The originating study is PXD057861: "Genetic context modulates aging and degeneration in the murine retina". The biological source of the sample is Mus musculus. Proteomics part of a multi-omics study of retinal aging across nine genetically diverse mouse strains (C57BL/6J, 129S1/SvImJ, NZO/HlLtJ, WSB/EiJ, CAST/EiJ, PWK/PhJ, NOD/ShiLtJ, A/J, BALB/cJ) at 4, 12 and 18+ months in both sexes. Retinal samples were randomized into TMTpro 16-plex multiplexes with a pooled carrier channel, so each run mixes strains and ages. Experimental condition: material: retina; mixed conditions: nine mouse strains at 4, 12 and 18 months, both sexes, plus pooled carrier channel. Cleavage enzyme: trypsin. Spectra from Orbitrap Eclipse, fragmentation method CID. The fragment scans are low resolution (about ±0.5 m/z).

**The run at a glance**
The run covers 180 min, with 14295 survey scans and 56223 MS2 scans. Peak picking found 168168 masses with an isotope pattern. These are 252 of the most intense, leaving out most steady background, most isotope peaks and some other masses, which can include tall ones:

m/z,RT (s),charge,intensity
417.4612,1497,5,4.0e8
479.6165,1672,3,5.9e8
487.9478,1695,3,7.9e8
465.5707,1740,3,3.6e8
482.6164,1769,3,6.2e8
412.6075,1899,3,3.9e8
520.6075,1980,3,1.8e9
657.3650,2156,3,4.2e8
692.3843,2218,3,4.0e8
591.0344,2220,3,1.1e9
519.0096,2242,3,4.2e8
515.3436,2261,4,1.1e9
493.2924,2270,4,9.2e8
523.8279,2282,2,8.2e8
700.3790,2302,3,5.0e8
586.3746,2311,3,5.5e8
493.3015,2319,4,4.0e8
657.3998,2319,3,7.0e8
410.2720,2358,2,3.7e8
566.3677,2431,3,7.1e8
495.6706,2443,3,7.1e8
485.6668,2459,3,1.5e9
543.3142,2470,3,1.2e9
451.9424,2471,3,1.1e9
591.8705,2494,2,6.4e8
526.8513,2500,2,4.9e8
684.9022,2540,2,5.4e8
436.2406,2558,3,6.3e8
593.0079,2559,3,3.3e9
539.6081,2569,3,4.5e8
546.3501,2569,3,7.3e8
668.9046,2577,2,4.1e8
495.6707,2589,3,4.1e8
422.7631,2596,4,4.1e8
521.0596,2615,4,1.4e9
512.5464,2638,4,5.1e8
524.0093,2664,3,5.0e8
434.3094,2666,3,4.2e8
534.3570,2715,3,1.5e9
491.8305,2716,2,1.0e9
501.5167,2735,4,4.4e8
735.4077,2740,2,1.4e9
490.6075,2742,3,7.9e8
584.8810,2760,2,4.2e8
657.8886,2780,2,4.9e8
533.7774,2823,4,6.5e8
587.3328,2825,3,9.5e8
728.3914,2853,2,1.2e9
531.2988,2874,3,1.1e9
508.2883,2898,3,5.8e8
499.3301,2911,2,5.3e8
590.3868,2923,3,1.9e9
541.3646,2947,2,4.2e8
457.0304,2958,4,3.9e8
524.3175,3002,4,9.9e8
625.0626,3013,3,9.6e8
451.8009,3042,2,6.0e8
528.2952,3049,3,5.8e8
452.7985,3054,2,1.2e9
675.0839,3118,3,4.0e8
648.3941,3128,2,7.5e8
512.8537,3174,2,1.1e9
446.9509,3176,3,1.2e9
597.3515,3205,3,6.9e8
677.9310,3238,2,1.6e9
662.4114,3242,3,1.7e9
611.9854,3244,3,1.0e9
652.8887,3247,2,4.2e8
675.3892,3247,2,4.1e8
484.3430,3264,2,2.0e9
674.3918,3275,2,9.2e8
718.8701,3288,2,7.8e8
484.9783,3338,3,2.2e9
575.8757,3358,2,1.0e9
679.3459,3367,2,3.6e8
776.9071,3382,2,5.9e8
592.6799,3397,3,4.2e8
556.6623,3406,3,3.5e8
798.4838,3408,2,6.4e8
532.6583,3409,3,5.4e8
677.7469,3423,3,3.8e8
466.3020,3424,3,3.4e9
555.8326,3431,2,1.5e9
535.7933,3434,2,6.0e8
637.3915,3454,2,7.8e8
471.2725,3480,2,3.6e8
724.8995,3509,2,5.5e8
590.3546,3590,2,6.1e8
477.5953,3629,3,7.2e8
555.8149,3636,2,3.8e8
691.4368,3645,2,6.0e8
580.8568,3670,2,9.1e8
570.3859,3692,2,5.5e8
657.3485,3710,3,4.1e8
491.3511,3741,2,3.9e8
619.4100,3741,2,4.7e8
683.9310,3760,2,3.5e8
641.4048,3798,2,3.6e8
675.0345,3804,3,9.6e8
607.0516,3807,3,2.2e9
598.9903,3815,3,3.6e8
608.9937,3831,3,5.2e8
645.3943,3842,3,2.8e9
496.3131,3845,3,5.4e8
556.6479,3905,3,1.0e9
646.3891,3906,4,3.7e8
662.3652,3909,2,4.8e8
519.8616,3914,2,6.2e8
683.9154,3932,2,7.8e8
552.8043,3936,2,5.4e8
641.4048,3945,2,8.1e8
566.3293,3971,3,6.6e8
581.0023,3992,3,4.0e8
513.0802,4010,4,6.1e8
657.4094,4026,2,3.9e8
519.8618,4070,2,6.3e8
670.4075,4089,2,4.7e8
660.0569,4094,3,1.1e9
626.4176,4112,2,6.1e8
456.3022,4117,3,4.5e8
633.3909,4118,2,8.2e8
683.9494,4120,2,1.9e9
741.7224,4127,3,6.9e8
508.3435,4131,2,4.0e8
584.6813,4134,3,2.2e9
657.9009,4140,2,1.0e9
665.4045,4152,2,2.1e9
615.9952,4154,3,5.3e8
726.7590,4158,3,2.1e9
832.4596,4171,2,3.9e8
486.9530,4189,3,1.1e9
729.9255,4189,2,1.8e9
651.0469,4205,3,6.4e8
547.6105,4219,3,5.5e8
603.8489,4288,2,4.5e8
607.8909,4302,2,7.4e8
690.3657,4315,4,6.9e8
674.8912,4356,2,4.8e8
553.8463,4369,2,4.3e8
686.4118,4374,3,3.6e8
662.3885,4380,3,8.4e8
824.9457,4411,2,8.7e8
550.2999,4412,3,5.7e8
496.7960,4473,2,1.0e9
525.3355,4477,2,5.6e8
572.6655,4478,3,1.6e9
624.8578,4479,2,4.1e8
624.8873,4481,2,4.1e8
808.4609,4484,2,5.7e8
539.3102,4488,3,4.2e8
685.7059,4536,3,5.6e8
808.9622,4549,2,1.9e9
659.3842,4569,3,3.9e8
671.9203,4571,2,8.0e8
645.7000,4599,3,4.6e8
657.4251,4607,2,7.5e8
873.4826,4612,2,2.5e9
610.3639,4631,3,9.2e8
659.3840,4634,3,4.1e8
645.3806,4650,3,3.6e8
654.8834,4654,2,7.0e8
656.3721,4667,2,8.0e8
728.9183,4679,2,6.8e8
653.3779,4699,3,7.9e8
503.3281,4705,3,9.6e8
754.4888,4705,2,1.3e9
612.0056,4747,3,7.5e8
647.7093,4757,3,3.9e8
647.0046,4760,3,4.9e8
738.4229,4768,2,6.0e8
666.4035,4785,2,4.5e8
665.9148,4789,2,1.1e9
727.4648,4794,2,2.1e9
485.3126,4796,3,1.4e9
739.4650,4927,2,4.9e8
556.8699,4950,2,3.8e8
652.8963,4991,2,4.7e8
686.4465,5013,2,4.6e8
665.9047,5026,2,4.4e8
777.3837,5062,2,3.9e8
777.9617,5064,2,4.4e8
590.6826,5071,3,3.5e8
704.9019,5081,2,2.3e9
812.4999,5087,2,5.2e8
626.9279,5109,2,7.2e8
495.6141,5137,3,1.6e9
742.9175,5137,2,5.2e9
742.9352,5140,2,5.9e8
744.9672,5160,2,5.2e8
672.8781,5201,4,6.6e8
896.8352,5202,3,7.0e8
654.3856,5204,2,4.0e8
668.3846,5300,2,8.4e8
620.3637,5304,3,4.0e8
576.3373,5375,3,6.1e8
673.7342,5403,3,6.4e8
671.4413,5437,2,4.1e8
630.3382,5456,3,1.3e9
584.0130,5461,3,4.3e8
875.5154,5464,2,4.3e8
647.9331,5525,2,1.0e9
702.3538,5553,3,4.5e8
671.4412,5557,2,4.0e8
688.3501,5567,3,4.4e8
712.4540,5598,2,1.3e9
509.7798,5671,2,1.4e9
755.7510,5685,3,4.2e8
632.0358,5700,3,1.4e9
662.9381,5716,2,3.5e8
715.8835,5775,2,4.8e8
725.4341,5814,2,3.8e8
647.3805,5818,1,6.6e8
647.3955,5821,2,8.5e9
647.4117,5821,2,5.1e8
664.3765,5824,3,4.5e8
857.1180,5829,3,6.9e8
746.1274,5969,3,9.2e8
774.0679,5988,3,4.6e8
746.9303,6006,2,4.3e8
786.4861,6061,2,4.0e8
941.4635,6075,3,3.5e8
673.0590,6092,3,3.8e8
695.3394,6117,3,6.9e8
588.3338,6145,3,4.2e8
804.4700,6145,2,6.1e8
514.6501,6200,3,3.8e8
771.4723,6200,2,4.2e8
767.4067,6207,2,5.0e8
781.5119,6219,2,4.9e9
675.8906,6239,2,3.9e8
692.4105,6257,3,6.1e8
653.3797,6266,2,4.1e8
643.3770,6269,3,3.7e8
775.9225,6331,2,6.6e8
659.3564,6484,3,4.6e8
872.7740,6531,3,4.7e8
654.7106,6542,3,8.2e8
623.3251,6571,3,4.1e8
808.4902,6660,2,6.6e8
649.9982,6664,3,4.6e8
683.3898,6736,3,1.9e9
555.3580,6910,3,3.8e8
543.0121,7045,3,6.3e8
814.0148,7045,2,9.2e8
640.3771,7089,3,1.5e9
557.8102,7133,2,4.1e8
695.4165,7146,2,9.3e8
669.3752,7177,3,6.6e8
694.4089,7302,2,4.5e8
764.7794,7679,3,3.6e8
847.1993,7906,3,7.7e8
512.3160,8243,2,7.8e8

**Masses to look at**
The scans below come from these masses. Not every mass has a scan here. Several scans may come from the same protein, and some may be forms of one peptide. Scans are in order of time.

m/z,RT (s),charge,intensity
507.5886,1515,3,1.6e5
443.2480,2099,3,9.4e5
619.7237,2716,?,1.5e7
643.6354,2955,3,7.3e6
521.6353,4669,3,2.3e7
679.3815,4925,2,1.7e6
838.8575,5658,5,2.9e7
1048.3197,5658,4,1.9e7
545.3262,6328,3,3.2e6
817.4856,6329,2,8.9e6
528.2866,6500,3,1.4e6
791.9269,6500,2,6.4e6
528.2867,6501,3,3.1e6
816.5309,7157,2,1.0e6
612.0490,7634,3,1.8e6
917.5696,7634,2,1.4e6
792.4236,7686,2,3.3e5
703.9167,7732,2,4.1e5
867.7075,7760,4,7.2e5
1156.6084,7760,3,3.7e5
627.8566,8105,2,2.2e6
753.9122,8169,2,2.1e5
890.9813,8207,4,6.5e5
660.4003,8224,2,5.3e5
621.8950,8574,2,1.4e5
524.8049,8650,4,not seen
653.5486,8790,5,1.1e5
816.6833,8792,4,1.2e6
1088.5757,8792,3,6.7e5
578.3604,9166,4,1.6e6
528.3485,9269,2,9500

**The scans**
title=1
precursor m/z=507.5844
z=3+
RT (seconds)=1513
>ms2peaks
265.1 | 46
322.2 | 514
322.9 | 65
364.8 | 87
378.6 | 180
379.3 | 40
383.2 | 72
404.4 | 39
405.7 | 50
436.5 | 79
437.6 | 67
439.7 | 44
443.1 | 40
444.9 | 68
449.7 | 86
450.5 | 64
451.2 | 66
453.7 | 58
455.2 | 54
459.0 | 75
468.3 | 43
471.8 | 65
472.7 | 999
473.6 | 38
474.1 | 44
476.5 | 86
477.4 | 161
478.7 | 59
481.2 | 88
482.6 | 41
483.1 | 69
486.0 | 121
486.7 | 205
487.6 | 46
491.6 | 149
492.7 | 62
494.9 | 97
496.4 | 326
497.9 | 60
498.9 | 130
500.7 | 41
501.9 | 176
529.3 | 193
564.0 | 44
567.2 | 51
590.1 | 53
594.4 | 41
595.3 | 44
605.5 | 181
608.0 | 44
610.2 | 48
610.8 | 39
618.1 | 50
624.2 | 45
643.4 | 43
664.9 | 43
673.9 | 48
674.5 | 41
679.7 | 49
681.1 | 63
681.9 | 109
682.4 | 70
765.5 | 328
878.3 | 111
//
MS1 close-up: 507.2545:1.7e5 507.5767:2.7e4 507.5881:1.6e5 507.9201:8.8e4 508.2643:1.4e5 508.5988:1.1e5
First choice: [TMTpro]-SHNLC[Carbamidomethyl]QAC[Carbamidomethyl]AR - very high
Labelled peaks:
b3^2+ 322.2
y4 477.4
y8^2+ 496.4
prec-H2O^3+ 501.9
b2 529.3
y5 605.5
b3 643.4
y6 765.5
y7 878.3

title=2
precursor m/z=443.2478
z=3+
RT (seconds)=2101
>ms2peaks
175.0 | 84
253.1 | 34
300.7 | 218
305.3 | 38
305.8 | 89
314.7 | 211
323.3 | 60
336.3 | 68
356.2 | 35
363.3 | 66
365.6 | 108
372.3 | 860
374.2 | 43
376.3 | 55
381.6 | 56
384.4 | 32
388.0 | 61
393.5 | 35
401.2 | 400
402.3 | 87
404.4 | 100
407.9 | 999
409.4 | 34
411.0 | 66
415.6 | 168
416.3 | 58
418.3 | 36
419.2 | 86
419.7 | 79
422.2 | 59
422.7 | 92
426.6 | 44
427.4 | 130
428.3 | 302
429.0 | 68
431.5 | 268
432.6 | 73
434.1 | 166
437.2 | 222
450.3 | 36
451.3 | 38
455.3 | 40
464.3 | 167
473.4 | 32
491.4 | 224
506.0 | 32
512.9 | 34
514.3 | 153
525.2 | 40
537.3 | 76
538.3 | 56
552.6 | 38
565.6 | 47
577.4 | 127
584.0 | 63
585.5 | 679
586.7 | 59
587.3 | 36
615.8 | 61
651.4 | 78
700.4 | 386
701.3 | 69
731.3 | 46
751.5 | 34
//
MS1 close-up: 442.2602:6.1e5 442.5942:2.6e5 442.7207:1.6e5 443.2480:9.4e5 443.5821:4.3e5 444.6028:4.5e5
First choice: [TMTpro]-VSHDALPER - very high
Labelled peaks:
b3^2+ 314.7
b4^2+ 372.3
a1 376.3
y3 401.2
y3 isotope 402.3
b1 404.4
b5^2+ 407.9
y7^2+ 419.2
b6^2+ 464.3
b2 491.4
b7^2+ 512.9
y4 514.3
b8^2+ 577.4
y5 585.5
y6 700.4
y6 isotope 701.3

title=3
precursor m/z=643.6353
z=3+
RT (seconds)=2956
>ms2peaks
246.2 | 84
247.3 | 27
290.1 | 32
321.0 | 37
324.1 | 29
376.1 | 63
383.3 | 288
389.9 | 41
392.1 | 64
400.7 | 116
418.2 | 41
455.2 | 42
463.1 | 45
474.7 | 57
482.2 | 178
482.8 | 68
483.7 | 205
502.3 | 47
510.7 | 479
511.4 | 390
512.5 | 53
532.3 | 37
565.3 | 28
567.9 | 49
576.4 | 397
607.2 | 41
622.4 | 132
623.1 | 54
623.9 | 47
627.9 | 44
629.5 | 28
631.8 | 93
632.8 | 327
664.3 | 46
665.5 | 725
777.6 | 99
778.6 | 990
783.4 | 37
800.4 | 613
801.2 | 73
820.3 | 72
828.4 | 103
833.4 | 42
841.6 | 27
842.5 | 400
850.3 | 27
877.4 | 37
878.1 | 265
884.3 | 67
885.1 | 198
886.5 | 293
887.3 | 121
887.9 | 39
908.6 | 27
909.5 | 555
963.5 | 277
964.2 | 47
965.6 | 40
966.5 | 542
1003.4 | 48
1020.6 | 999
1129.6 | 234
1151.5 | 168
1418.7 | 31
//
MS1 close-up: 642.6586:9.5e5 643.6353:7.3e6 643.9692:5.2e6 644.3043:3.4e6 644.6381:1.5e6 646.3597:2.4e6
First choice: [TMTpro]-ASSDLMGYC[Carbamidomethyl]EQHAR - very high
Labelled peaks:
y2 246.2
y3 383.3
y6^2+ 400.7
y7^2+ 482.2
b7^2+ or y12-H2O^3+ 483.7
y8^2+ 510.7
y4 511.4
y4 isotope 512.5
b3-H2O 532.3
b8^2+ 565.3
y9^2+ 576.4
y5-H2O 622.4
y10-H2O^2+ 623.9
y10^2+ 632.8
b4 665.5
y13^2+ 777.6
b5 778.6
y6-NH3 783.4
y6 800.4
b12-H2O^2+ 833.4
b12^2+ 842.5
b13^2+ 878.1
b6 909.5
y7 963.5
b7 966.5
y8 1020.6
b8 1129.6
y9 1151.5
b10 1418.7

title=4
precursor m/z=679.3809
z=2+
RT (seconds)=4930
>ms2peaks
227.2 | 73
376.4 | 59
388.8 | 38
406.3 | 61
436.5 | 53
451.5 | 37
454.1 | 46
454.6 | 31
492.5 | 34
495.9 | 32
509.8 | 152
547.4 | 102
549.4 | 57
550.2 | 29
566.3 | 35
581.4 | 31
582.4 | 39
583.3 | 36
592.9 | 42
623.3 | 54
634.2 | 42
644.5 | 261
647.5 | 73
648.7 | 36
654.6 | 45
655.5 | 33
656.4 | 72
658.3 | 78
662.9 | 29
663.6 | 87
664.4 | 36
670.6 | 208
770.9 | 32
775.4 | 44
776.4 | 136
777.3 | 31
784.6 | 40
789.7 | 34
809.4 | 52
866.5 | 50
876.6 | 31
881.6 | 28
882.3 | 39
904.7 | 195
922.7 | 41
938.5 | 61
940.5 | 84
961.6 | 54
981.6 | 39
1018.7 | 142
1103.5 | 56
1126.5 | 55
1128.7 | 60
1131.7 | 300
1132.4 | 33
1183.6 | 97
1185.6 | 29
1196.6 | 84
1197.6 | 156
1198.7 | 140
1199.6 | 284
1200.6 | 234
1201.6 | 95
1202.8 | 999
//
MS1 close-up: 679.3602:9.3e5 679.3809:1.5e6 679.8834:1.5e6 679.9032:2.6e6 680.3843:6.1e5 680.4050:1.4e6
First choice: [TMTpro]-TAWLQGGLAH - very high
Labelled peaks:
y2 227.2
b1 406.3
y6 582.4
b3 663.6
b3 isotope 664.4
prec-H2O^2+ 670.6
b4 776.4
b4 isotope 777.3
a5 876.6
y8 881.6
b5 904.7
b6 961.6
b7 1018.7
b8 1131.7
b9 1202.8

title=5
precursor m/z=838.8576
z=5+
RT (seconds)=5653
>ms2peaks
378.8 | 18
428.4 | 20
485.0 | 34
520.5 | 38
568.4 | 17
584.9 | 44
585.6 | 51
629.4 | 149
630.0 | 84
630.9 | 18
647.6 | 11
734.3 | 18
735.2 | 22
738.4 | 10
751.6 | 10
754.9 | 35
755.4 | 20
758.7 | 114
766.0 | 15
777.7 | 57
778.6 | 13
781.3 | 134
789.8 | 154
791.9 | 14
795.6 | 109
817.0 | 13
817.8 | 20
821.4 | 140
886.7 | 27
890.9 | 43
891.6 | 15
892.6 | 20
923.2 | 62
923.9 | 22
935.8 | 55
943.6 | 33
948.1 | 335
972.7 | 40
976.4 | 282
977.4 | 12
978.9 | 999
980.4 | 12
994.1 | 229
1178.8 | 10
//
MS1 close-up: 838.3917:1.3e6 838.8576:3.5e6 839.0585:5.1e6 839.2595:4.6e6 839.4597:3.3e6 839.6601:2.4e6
First choice: [TMTpro]-TAWLQGGLAHK[TMTpro]PAPEEAPPDEEPPK[TMTpro]EVLAEA - high
Labelled peaks:
y9^2+ 629.4
y11^2+ 758.7
b17^3+ 789.8
b20^3+ 892.6
b6-H2O 943.6
y15^2+ 948.1
b22^3+ 978.9

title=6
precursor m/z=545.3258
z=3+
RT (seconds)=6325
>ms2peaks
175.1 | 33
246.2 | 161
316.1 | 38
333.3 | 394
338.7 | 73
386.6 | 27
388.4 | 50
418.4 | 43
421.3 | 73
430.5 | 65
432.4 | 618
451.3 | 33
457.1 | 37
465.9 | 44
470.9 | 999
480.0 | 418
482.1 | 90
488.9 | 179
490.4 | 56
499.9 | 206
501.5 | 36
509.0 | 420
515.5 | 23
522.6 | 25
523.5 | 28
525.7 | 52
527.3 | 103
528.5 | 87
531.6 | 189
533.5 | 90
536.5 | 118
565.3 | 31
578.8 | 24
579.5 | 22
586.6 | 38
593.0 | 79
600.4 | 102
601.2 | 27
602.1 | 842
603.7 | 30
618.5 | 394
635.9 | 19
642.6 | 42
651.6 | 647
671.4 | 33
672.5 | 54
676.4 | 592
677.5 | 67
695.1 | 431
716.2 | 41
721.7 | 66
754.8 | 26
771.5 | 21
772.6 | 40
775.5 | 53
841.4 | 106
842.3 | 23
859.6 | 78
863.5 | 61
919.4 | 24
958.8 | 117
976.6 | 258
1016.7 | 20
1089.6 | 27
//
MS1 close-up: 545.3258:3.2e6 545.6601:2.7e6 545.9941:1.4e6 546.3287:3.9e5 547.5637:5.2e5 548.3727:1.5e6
First choice: [TMTpro]-LLSPGSVMLVSAR - very high
Labelled peaks:
y1 175.1
y2 246.2
y3 333.3
y7^2+ 388.4
b1 418.4
b6-H2O^2+ 421.3
b6^2+ 430.5
y4 432.4
b7-H2O^2+ 470.9
b7^2+ 480.0
y10-H2O^2+ 499.9
y10^2+ 509.0
b2 531.6
b8-H2O^2+ 536.5
b9-H2O^2+ 593.0
b9^2+ 602.1
b3 618.5
b10^2+ 651.6
y6 676.4
y6 isotope 677.5
b11^2+ 695.1
b5 772.6
y7 775.5
b6 859.6
b7 958.8
y10 1016.7

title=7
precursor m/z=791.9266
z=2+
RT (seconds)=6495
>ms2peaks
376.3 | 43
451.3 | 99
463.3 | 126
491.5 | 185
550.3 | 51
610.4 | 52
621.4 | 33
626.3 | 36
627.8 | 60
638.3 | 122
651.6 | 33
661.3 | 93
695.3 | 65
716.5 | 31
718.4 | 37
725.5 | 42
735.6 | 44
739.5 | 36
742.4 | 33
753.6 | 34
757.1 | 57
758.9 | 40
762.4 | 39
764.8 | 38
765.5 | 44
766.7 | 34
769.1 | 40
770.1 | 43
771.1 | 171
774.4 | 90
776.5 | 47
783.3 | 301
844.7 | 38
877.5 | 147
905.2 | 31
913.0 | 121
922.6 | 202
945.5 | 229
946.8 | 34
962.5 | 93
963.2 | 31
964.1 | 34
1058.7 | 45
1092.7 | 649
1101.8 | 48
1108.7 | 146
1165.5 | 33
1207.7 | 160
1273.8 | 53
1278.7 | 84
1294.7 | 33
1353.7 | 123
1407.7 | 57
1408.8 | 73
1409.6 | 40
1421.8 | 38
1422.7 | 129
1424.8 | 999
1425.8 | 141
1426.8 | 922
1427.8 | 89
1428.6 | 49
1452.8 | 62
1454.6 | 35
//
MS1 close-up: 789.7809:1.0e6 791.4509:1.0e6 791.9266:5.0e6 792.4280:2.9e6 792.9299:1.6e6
First choice: [TMTpro]-WFGVQWVSNR - very high
Labelled peaks:
y3 376.3
a1 463.3
b1 491.5
a2 610.4
b2-NH3 621.4
b2 638.3
y5 661.3
b3 695.3
b4-H2O 776.5
prec-H2O^2+ 783.3
b5 922.6
y8 945.5
y9 1092.7
b6 1108.7
b7 1207.7
b8 1294.7
b9 1408.8
b9 isotope 1409.6

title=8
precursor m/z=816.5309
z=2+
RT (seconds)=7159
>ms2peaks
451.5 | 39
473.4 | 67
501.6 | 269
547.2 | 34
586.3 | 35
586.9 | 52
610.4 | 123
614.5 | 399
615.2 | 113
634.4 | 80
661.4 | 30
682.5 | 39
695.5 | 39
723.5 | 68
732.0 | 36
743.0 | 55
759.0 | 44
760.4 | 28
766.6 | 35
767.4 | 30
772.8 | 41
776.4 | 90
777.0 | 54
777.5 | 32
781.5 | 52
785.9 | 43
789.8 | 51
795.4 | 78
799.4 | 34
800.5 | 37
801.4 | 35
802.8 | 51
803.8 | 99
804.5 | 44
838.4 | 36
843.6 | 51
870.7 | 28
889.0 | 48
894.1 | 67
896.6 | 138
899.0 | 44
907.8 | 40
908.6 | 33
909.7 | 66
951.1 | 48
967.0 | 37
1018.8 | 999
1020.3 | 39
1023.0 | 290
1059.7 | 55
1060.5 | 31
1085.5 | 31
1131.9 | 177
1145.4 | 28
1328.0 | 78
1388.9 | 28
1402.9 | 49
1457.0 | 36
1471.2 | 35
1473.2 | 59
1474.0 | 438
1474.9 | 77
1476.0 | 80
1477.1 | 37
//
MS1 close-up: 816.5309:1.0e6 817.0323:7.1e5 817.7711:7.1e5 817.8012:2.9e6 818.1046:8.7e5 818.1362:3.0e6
First choice: [TMTpro]-PVLPVVLPLQPR - very low
Labelled peaks:
a2 473.4
b2 501.6
y5 610.4
b3 614.5
y6 723.5
b6 909.7
y9 1018.8
b7 1023.0
y10 1131.9

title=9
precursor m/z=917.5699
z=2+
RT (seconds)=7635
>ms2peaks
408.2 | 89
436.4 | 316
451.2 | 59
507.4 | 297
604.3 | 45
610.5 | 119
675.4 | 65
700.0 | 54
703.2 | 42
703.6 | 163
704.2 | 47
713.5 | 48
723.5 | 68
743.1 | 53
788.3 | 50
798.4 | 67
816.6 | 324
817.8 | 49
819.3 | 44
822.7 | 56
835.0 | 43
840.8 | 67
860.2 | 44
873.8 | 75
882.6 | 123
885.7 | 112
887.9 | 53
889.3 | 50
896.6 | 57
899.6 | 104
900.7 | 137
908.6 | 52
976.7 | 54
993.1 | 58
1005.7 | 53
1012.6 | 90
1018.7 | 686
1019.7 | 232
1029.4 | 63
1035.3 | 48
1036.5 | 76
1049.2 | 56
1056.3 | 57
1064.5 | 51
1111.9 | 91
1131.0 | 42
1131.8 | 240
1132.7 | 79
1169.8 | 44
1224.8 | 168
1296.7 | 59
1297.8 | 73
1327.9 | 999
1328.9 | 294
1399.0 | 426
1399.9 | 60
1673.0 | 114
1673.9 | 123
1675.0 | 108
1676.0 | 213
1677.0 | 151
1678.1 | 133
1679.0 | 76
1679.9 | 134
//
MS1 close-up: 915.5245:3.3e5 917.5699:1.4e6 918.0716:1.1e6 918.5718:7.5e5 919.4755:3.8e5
First choice: [TMTpro]-MAPVLPVVLPLQPR - very high
Labelled peaks:
a1 408.2
b1 436.4
b2 507.4
b3 604.3
y5 610.5
a4 675.4
y13^2+ 700.0
b4 703.6
y6 723.5
b5 816.6
y7 822.7
a6 885.7
prec-H2O^2+ 908.6
b7 1012.6
y9 1018.7
y9 isotope 1019.7
b8 1111.9
y10 1131.8
y10 isotope 1132.7
b9 1224.8
y12 1327.9
y12 isotope 1328.9
y13 1399.0
y13 isotope 1399.9

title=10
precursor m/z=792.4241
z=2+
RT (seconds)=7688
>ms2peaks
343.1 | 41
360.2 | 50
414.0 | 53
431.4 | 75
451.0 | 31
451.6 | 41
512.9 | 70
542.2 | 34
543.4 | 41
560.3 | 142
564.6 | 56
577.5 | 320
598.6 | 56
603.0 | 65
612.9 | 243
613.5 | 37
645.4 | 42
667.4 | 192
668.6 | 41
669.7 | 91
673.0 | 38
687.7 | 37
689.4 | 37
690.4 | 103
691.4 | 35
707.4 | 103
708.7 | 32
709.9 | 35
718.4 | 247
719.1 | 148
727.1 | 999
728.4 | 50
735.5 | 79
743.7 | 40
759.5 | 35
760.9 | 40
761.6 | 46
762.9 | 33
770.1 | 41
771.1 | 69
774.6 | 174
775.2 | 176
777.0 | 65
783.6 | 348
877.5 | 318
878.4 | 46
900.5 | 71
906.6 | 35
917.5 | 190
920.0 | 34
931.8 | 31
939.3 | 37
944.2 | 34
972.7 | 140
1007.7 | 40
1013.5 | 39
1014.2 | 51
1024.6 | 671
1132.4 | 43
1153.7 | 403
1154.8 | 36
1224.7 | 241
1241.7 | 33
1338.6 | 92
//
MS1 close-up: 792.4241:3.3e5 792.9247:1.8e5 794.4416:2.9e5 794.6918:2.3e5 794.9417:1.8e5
First choice: [TMTpro]-FTNPLFEANNL - very high
Labelled peaks:
y3-NH3 343.1
y3 360.2
y4 431.4
y5-NH3 543.4
y5 560.3
b3 667.4
b3 isotope 668.6
y6-H2O 689.4
y6-NH3 690.4
y6-NH3 isotope 691.4
y6 707.4
prec-H2O^2+ 783.6
b5 877.5
b5 isotope 878.4
y8-NH3 900.5
y8 917.5
b6-NH3 1007.7
y9-H2O 1013.5
b6 1024.6
b7 1153.7
b7 isotope 1154.8
b8 1224.7
b9 1338.6

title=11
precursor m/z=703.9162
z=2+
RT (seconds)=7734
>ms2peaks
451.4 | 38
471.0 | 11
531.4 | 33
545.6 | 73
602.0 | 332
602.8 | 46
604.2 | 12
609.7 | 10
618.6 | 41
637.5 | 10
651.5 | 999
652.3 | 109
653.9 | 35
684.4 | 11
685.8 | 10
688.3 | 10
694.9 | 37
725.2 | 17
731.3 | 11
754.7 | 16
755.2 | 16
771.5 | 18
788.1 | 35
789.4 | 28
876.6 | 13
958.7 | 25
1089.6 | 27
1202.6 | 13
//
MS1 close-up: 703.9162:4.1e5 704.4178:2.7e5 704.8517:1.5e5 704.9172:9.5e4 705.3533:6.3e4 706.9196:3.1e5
Against scan 6, the neutral mass is about 227.14 Da lighter. Shared peaks include scan 6's b2, b3 and b7. Shifted by that mass: that scan's y10 to 789.4 (y8 here).
First choice: [TMTpro]-LLSPGSVMLVS - high
Labelled peaks:
b2 531.4
b3 618.6
prec-H2O^2+ 694.9
y8 789.4
b7 958.7
b8 1089.6

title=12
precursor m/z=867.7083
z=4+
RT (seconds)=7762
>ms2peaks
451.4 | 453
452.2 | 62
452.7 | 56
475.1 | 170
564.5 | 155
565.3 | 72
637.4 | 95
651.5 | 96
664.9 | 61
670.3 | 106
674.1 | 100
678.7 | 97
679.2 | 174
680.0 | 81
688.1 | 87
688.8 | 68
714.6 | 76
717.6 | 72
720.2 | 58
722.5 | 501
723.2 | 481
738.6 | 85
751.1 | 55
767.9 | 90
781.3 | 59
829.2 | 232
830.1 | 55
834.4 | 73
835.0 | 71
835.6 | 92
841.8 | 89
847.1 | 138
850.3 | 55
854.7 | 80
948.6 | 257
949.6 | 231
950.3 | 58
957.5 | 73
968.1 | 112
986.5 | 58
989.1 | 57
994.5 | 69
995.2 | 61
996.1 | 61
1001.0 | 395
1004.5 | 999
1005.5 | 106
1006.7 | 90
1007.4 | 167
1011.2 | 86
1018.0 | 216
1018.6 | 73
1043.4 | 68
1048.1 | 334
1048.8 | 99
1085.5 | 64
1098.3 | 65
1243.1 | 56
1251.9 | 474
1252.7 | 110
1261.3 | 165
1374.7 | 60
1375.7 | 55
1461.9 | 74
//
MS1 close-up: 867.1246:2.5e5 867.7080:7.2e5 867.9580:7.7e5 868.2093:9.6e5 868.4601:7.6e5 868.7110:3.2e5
First choice: [TMTpro]-FVVEDYDTTSPNDFVGQSTLPLSSLK[TMTpro] - high
Labelled peaks:
y1 451.4
y6^2+ 475.1
y2 564.5
y2 isotope 565.3
b8^2+ 637.4
y3 651.5
b9^2+ 688.1
y4 738.6
y6 948.6
b14^2+ 968.1
y16-H2O^2+ 995.2
y16^2+ 1004.5
y18^2+ 1098.3
b20-H2O^2+ 1251.9
b9 1374.7
b9 isotope 1375.7
b10 1461.9

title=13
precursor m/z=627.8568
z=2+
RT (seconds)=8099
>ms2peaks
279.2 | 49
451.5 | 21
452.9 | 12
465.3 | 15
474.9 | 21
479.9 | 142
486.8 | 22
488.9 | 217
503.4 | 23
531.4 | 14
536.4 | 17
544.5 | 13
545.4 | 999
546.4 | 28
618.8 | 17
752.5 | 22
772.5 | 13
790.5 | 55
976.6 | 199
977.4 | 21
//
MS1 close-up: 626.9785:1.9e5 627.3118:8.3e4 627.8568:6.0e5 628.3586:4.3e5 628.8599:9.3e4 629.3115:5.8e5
First choice: [TMTpro]-VVEGTWIF - moderate
Labelled peaks:
y2 279.2
y3 465.3
b2 503.4
y6 752.5
b5-H2O 772.5
b5 790.5
b6 976.6
b6 isotope 977.4

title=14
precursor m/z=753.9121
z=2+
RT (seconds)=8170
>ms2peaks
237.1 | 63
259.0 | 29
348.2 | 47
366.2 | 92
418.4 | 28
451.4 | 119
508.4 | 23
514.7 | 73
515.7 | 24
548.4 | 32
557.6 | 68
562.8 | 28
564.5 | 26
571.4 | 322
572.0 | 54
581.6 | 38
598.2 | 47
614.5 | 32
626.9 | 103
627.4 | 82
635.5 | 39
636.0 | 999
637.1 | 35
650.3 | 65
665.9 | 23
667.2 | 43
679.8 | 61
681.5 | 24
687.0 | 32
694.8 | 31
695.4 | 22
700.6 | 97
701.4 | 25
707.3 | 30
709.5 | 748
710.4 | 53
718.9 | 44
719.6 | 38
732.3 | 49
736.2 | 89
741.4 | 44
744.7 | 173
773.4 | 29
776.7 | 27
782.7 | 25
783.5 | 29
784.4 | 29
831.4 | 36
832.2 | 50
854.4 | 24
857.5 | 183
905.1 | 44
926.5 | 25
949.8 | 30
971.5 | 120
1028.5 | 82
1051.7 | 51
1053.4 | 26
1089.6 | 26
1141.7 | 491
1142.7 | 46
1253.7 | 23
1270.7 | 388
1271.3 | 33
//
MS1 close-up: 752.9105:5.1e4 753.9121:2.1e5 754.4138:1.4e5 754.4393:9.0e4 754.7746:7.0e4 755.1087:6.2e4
First choice: [TMTpro]-LYYLNGIEFA - very high
Labelled peaks:
y2 237.1
y3-H2O 348.2
y3 366.2
b1 418.4
y6 650.3
prec-H2O^2+ 744.7
b4 857.5
y8 926.5
b5 971.5
b6 1028.5
y9 1089.6
b7 1141.7
b7 isotope 1142.7
b8-NH3 1253.7
b8 1270.7

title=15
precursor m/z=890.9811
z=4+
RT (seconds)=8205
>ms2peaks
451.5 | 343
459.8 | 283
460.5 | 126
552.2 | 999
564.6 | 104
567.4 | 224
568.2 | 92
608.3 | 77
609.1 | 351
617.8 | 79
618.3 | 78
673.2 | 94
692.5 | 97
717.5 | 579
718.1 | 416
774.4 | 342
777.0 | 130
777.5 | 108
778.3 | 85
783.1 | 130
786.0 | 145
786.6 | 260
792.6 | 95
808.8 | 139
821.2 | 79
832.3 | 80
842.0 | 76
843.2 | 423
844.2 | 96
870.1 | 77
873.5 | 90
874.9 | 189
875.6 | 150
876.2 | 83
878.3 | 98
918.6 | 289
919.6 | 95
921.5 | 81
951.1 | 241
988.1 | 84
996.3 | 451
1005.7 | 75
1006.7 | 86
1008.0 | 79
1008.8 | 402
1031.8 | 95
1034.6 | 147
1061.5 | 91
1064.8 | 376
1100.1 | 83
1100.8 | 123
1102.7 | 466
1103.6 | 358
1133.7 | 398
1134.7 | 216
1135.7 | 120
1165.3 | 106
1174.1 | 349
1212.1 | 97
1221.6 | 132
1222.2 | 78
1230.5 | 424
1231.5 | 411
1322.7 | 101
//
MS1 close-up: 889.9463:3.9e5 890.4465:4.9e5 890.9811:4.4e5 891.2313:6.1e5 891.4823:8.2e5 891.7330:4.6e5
First choice: [TMTpro]-SILGDMLVTQALDSQNPEELPSPEQLK[TMTpro] - very high
Labelled peaks:
y1 451.5
y5^2+ 459.8
y2 564.6
y8^2+ 608.3
b3 618.3
y3 692.5
y11^2+ 786.0
y12^2+ 843.2
y5 918.6
y5 isotope 919.6
b6 921.5
b16^2+ 996.3
y6 1005.7
a7 1006.7
y15^2+ 1008.0
b7 1034.6
y16^2+ 1064.8
y17^2+ or b18-H2O^2+ 1100.1
y7 1102.7
y7 isotope 1103.6
b8 1133.7
b8 isotope 1134.7
b20^2+ 1230.5

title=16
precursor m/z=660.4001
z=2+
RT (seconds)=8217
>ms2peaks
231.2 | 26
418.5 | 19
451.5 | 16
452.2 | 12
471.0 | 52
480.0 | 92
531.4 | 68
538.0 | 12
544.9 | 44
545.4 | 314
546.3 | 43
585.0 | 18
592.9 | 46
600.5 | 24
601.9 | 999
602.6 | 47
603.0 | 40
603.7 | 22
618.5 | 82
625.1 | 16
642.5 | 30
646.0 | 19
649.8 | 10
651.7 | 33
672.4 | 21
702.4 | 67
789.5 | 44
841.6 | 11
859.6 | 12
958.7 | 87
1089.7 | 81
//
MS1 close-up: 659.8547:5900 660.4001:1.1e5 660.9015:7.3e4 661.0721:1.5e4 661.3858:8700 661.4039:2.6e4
Compared with scan 11, this peptide measures about 87.03 Da lighter. Shared peaks include scan 11's b2, b3, b7 and b8. Shifted by that mass: scan 11's y8 to 702.4 (y7 here).
First choice: [TMTpro]-LLSPGSVMLV - very high
Labelled peaks:
y2 231.2
b2 531.4
b3-H2O 600.5
b3 618.5
prec-H2O^2+ 651.7
y7 702.4
y8 789.5
b6-H2O 841.6
b6 859.6
b7 958.7
b8 1089.7

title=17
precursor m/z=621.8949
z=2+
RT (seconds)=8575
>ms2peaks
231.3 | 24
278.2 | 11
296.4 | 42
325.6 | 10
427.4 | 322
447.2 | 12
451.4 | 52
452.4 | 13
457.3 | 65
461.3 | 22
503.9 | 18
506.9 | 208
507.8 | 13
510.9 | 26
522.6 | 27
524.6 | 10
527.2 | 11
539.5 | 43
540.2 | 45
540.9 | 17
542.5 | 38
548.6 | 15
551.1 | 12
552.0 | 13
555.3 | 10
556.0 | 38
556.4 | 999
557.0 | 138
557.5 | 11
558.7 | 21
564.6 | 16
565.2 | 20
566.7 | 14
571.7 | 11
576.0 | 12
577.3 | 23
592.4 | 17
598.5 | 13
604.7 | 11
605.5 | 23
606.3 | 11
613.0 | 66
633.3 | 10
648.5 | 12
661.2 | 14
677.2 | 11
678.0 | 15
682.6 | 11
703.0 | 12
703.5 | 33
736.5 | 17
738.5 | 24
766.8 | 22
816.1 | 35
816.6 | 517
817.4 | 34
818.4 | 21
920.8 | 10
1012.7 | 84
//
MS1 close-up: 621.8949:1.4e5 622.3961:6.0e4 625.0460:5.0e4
Relative to scan 9, the neutral mass is about 591.35 Da lighter. The peaks in common include scan 9's b4, b5 and b7. Moved by the same mass: scan 9's y7 to 231.3 (y2 here), y9 to 427.4 (y4 here).
First choice: [TMTpro]-MAPVLPVVL - very high
Labelled peaks:
y2 231.3
y4 427.4
prec-H2O^2+ 613.0
b4 703.5
b5 816.6
b5 isotope 817.4
b7 1012.7

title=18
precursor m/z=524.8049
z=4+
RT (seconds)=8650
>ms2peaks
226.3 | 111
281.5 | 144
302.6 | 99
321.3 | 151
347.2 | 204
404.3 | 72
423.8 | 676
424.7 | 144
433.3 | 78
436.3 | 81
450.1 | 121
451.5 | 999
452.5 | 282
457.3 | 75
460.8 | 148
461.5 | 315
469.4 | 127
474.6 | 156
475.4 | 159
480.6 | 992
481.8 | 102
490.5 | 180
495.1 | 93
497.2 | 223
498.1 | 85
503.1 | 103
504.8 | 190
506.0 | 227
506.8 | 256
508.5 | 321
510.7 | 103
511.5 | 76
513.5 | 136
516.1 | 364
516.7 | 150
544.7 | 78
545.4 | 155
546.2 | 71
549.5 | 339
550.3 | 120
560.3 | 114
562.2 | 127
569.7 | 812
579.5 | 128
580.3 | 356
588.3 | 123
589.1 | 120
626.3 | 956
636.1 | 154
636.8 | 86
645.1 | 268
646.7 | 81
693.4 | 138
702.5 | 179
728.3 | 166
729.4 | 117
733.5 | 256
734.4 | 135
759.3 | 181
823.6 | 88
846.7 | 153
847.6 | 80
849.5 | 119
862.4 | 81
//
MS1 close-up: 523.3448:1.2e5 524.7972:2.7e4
First choice: [TMTpro]-AVEELLESLDLEK[TMTpro] - very high
Labelled peaks:
y1-H2O 433.3
y1 451.5
y1 isotope 452.5
b2-H2O 457.3
y5^2+ 461.5
b2 475.4
b6^2+ 480.6
y6^2+ 504.8
b7^2+ 544.7
y7^2+ 569.7
y2 580.3
y8^2+ 626.3
b9^2+ 645.1
y3 693.4
b10^2+ 702.5
b4 733.5
b4 isotope 734.4
b11^2+ 759.3
b12^2+ 823.6
b5 846.7
b5 isotope 847.6

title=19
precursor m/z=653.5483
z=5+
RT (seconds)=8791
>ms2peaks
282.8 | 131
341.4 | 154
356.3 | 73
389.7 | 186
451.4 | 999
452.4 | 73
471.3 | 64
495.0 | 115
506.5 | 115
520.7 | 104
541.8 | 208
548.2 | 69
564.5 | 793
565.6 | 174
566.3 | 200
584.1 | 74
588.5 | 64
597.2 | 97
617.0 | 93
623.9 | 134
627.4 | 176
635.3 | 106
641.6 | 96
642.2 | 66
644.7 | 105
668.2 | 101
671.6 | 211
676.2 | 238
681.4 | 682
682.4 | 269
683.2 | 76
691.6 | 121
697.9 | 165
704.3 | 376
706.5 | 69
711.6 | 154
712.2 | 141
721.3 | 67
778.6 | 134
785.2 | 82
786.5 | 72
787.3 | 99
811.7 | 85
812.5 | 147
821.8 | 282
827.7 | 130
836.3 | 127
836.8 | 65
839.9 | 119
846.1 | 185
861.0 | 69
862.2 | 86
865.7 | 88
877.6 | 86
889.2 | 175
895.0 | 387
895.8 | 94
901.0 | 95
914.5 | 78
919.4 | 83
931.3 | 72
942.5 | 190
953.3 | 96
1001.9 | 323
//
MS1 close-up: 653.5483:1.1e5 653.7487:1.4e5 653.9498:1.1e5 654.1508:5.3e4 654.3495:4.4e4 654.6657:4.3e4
First choice: [TMTpro]-NFDPPIEEFNDPYQQLVTTFIK[TMTpro] - very high
Labelled peaks:
y2^2+ 282.8
y3^2+ 356.3
y1 451.4
y1 isotope 452.4
y2 564.5
y2 isotope 565.6
b2 566.3
b3 681.4
b3 isotope 682.4
y9^2+ 691.6
y3 711.6
b4 778.6
y4 812.5
y11^2+ 821.8

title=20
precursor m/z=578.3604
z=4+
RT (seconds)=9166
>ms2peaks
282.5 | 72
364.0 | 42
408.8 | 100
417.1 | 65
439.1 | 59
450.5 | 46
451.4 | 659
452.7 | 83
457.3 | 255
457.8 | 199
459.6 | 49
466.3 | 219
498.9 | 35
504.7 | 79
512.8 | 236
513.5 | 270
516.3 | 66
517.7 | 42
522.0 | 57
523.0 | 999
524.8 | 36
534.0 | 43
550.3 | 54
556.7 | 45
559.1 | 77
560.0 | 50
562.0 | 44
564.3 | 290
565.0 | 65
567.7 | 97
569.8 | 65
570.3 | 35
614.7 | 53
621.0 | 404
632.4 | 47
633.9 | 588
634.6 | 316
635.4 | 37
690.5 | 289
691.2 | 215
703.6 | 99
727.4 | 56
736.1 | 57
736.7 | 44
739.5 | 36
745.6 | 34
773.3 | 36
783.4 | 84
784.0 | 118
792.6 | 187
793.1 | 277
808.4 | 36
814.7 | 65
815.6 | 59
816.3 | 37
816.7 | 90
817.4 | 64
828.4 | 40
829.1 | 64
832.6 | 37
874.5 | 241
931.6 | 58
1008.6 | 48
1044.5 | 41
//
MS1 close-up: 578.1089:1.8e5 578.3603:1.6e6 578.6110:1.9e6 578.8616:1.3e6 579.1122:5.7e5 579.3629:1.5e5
First choice: [TMTpro]-LDVLSVIPTDLLYIK[TMTpro] - very high
Labelled peaks:
y1 451.4
b6^2+ 466.3
b7^2+ 523.0
y2 564.3
b3 632.4
y8^2+ 633.9
y9^2+ 690.5
b4 745.6
y11^2+ or b12-H2O^2+ 783.4
b12^2+ 792.6
b5 832.6
b6 931.6

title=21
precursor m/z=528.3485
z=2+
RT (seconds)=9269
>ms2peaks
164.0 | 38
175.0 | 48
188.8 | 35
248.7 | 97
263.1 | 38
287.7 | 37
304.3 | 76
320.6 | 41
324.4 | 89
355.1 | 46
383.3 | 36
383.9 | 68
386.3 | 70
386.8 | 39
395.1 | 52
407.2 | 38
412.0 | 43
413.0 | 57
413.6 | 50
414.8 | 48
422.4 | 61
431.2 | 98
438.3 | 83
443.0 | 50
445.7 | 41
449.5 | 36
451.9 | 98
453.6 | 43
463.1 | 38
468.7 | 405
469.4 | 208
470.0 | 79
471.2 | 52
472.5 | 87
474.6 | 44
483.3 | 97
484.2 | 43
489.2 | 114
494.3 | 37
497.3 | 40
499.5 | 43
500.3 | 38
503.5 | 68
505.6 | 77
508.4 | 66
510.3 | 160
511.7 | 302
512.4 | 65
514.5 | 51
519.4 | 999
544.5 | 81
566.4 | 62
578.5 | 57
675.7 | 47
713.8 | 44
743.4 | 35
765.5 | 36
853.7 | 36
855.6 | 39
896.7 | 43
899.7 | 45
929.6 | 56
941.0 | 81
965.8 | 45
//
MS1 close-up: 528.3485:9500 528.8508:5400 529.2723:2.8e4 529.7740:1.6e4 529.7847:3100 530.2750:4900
First choice: no confident match

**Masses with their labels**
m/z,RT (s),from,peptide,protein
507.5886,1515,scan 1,[TMTpro]-SHNLC[Carbamidomethyl]QAC[Carbamidomethyl]AR,Trim9
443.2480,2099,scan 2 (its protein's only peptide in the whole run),[TMTpro]-VSHDALPER,Man2a2 (rests on one peptide)
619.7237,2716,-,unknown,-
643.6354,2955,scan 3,[TMTpro]-ASSDLMGYC[Carbamidomethyl]EQHAR,Gng7
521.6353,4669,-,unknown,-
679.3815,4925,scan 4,[TMTpro]-TAWLQGGLAH,Rom1
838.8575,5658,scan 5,[TMTpro]-TAWLQGGLAHK[TMTpro]PAPEEAPPDEEPPK[TMTpro]EVLAEA,Rom1
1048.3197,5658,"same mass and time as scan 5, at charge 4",[TMTpro]-TAWLQGGLAHK[TMTpro]PAPEEAPPDEEPPK[TMTpro]EVLAEA,Rom1
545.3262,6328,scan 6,[TMTpro]-LLSPGSVMLVSAR,Spr
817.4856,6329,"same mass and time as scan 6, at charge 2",[TMTpro]-LLSPGSVMLVSAR,Spr
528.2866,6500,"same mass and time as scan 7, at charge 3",[TMTpro]-WFGVQWVSNR,Rom1
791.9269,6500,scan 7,[TMTpro]-WFGVQWVSNR,Rom1
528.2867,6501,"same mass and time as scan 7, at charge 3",[TMTpro]-WFGVQWVSNR,Rom1
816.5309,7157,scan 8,[TMTpro]-PVLPVVLPLQPR (only a guess),"Rom1, if the peptide is right"
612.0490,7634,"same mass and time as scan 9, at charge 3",[TMTpro]-MAPVLPVVLPLQPR,Rom1
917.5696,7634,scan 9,[TMTpro]-MAPVLPVVLPLQPR,Rom1
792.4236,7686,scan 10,[TMTpro]-FTNPLFEANNL,Mtmr9
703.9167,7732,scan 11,[TMTpro]-LLSPGSVMLVS,Spr
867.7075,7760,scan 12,[TMTpro]-FVVEDYDTTSPNDFVGQSTLPLSSLK[TMTpro],Plcd3
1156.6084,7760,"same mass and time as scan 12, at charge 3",[TMTpro]-FVVEDYDTTSPNDFVGQSTLPLSSLK[TMTpro],Plcd3
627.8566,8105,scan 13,[TMTpro]-VVEGTWIF (uncertain),"Crygs, if the peptide is right"
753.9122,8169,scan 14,[TMTpro]-LYYLNGIEFA,Pcyox1
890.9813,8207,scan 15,[TMTpro]-SILGDMLVTQALDSQNPEELPSPEQLK[TMTpro],Plcd3
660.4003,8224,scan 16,[TMTpro]-LLSPGSVMLV,Spr
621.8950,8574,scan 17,[TMTpro]-MAPVLPVVL,Rom1
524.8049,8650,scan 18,[TMTpro]-AVEELLESLDLEK[TMTpro],Myo18a
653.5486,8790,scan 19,[TMTpro]-NFDPPIEEFNDPYQQLVTTFIK[TMTpro],Pcyox1
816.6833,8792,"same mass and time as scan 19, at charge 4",[TMTpro]-NFDPPIEEFNDPYQQLVTTFIK[TMTpro],Pcyox1
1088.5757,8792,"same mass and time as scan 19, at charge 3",[TMTpro]-NFDPPIEEFNDPYQQLVTTFIK[TMTpro],Pcyox1
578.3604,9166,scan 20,[TMTpro]-LDVLSVIPTDLLYIK[TMTpro],Cnga1
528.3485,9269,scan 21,unknown,-

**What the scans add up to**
- Scans 4, 5, 7, 9 and 17: 5 peptides of Rod outer segment membrane protein 1 (Rom1, P32958). These scans cover residues 1-14, 177-186 and 321-351 of its 351 residues. Scan 8 may belong here too.
- Scans 6, 11 and 16: 3 peptides of Sepiapterin reductase (Spr, Q64105). These scans cover residues 31-43 of its 261 residues.
- Scans 12 and 15: 2 peptides of 1-phosphatidylinositol 4,5-bisphosphate phosphodiesterase delta-3 (Plcd3, Q8K2J0). These scans cover residues 444-470 and 730-755 of its 785 residues.
- Scans 14 and 19: 2 peptides of Prenylcysteine oxidase 1 (Pcyox1, Q9CQF9). These scans cover residues 328-349 and 454-463 of its 505 residues.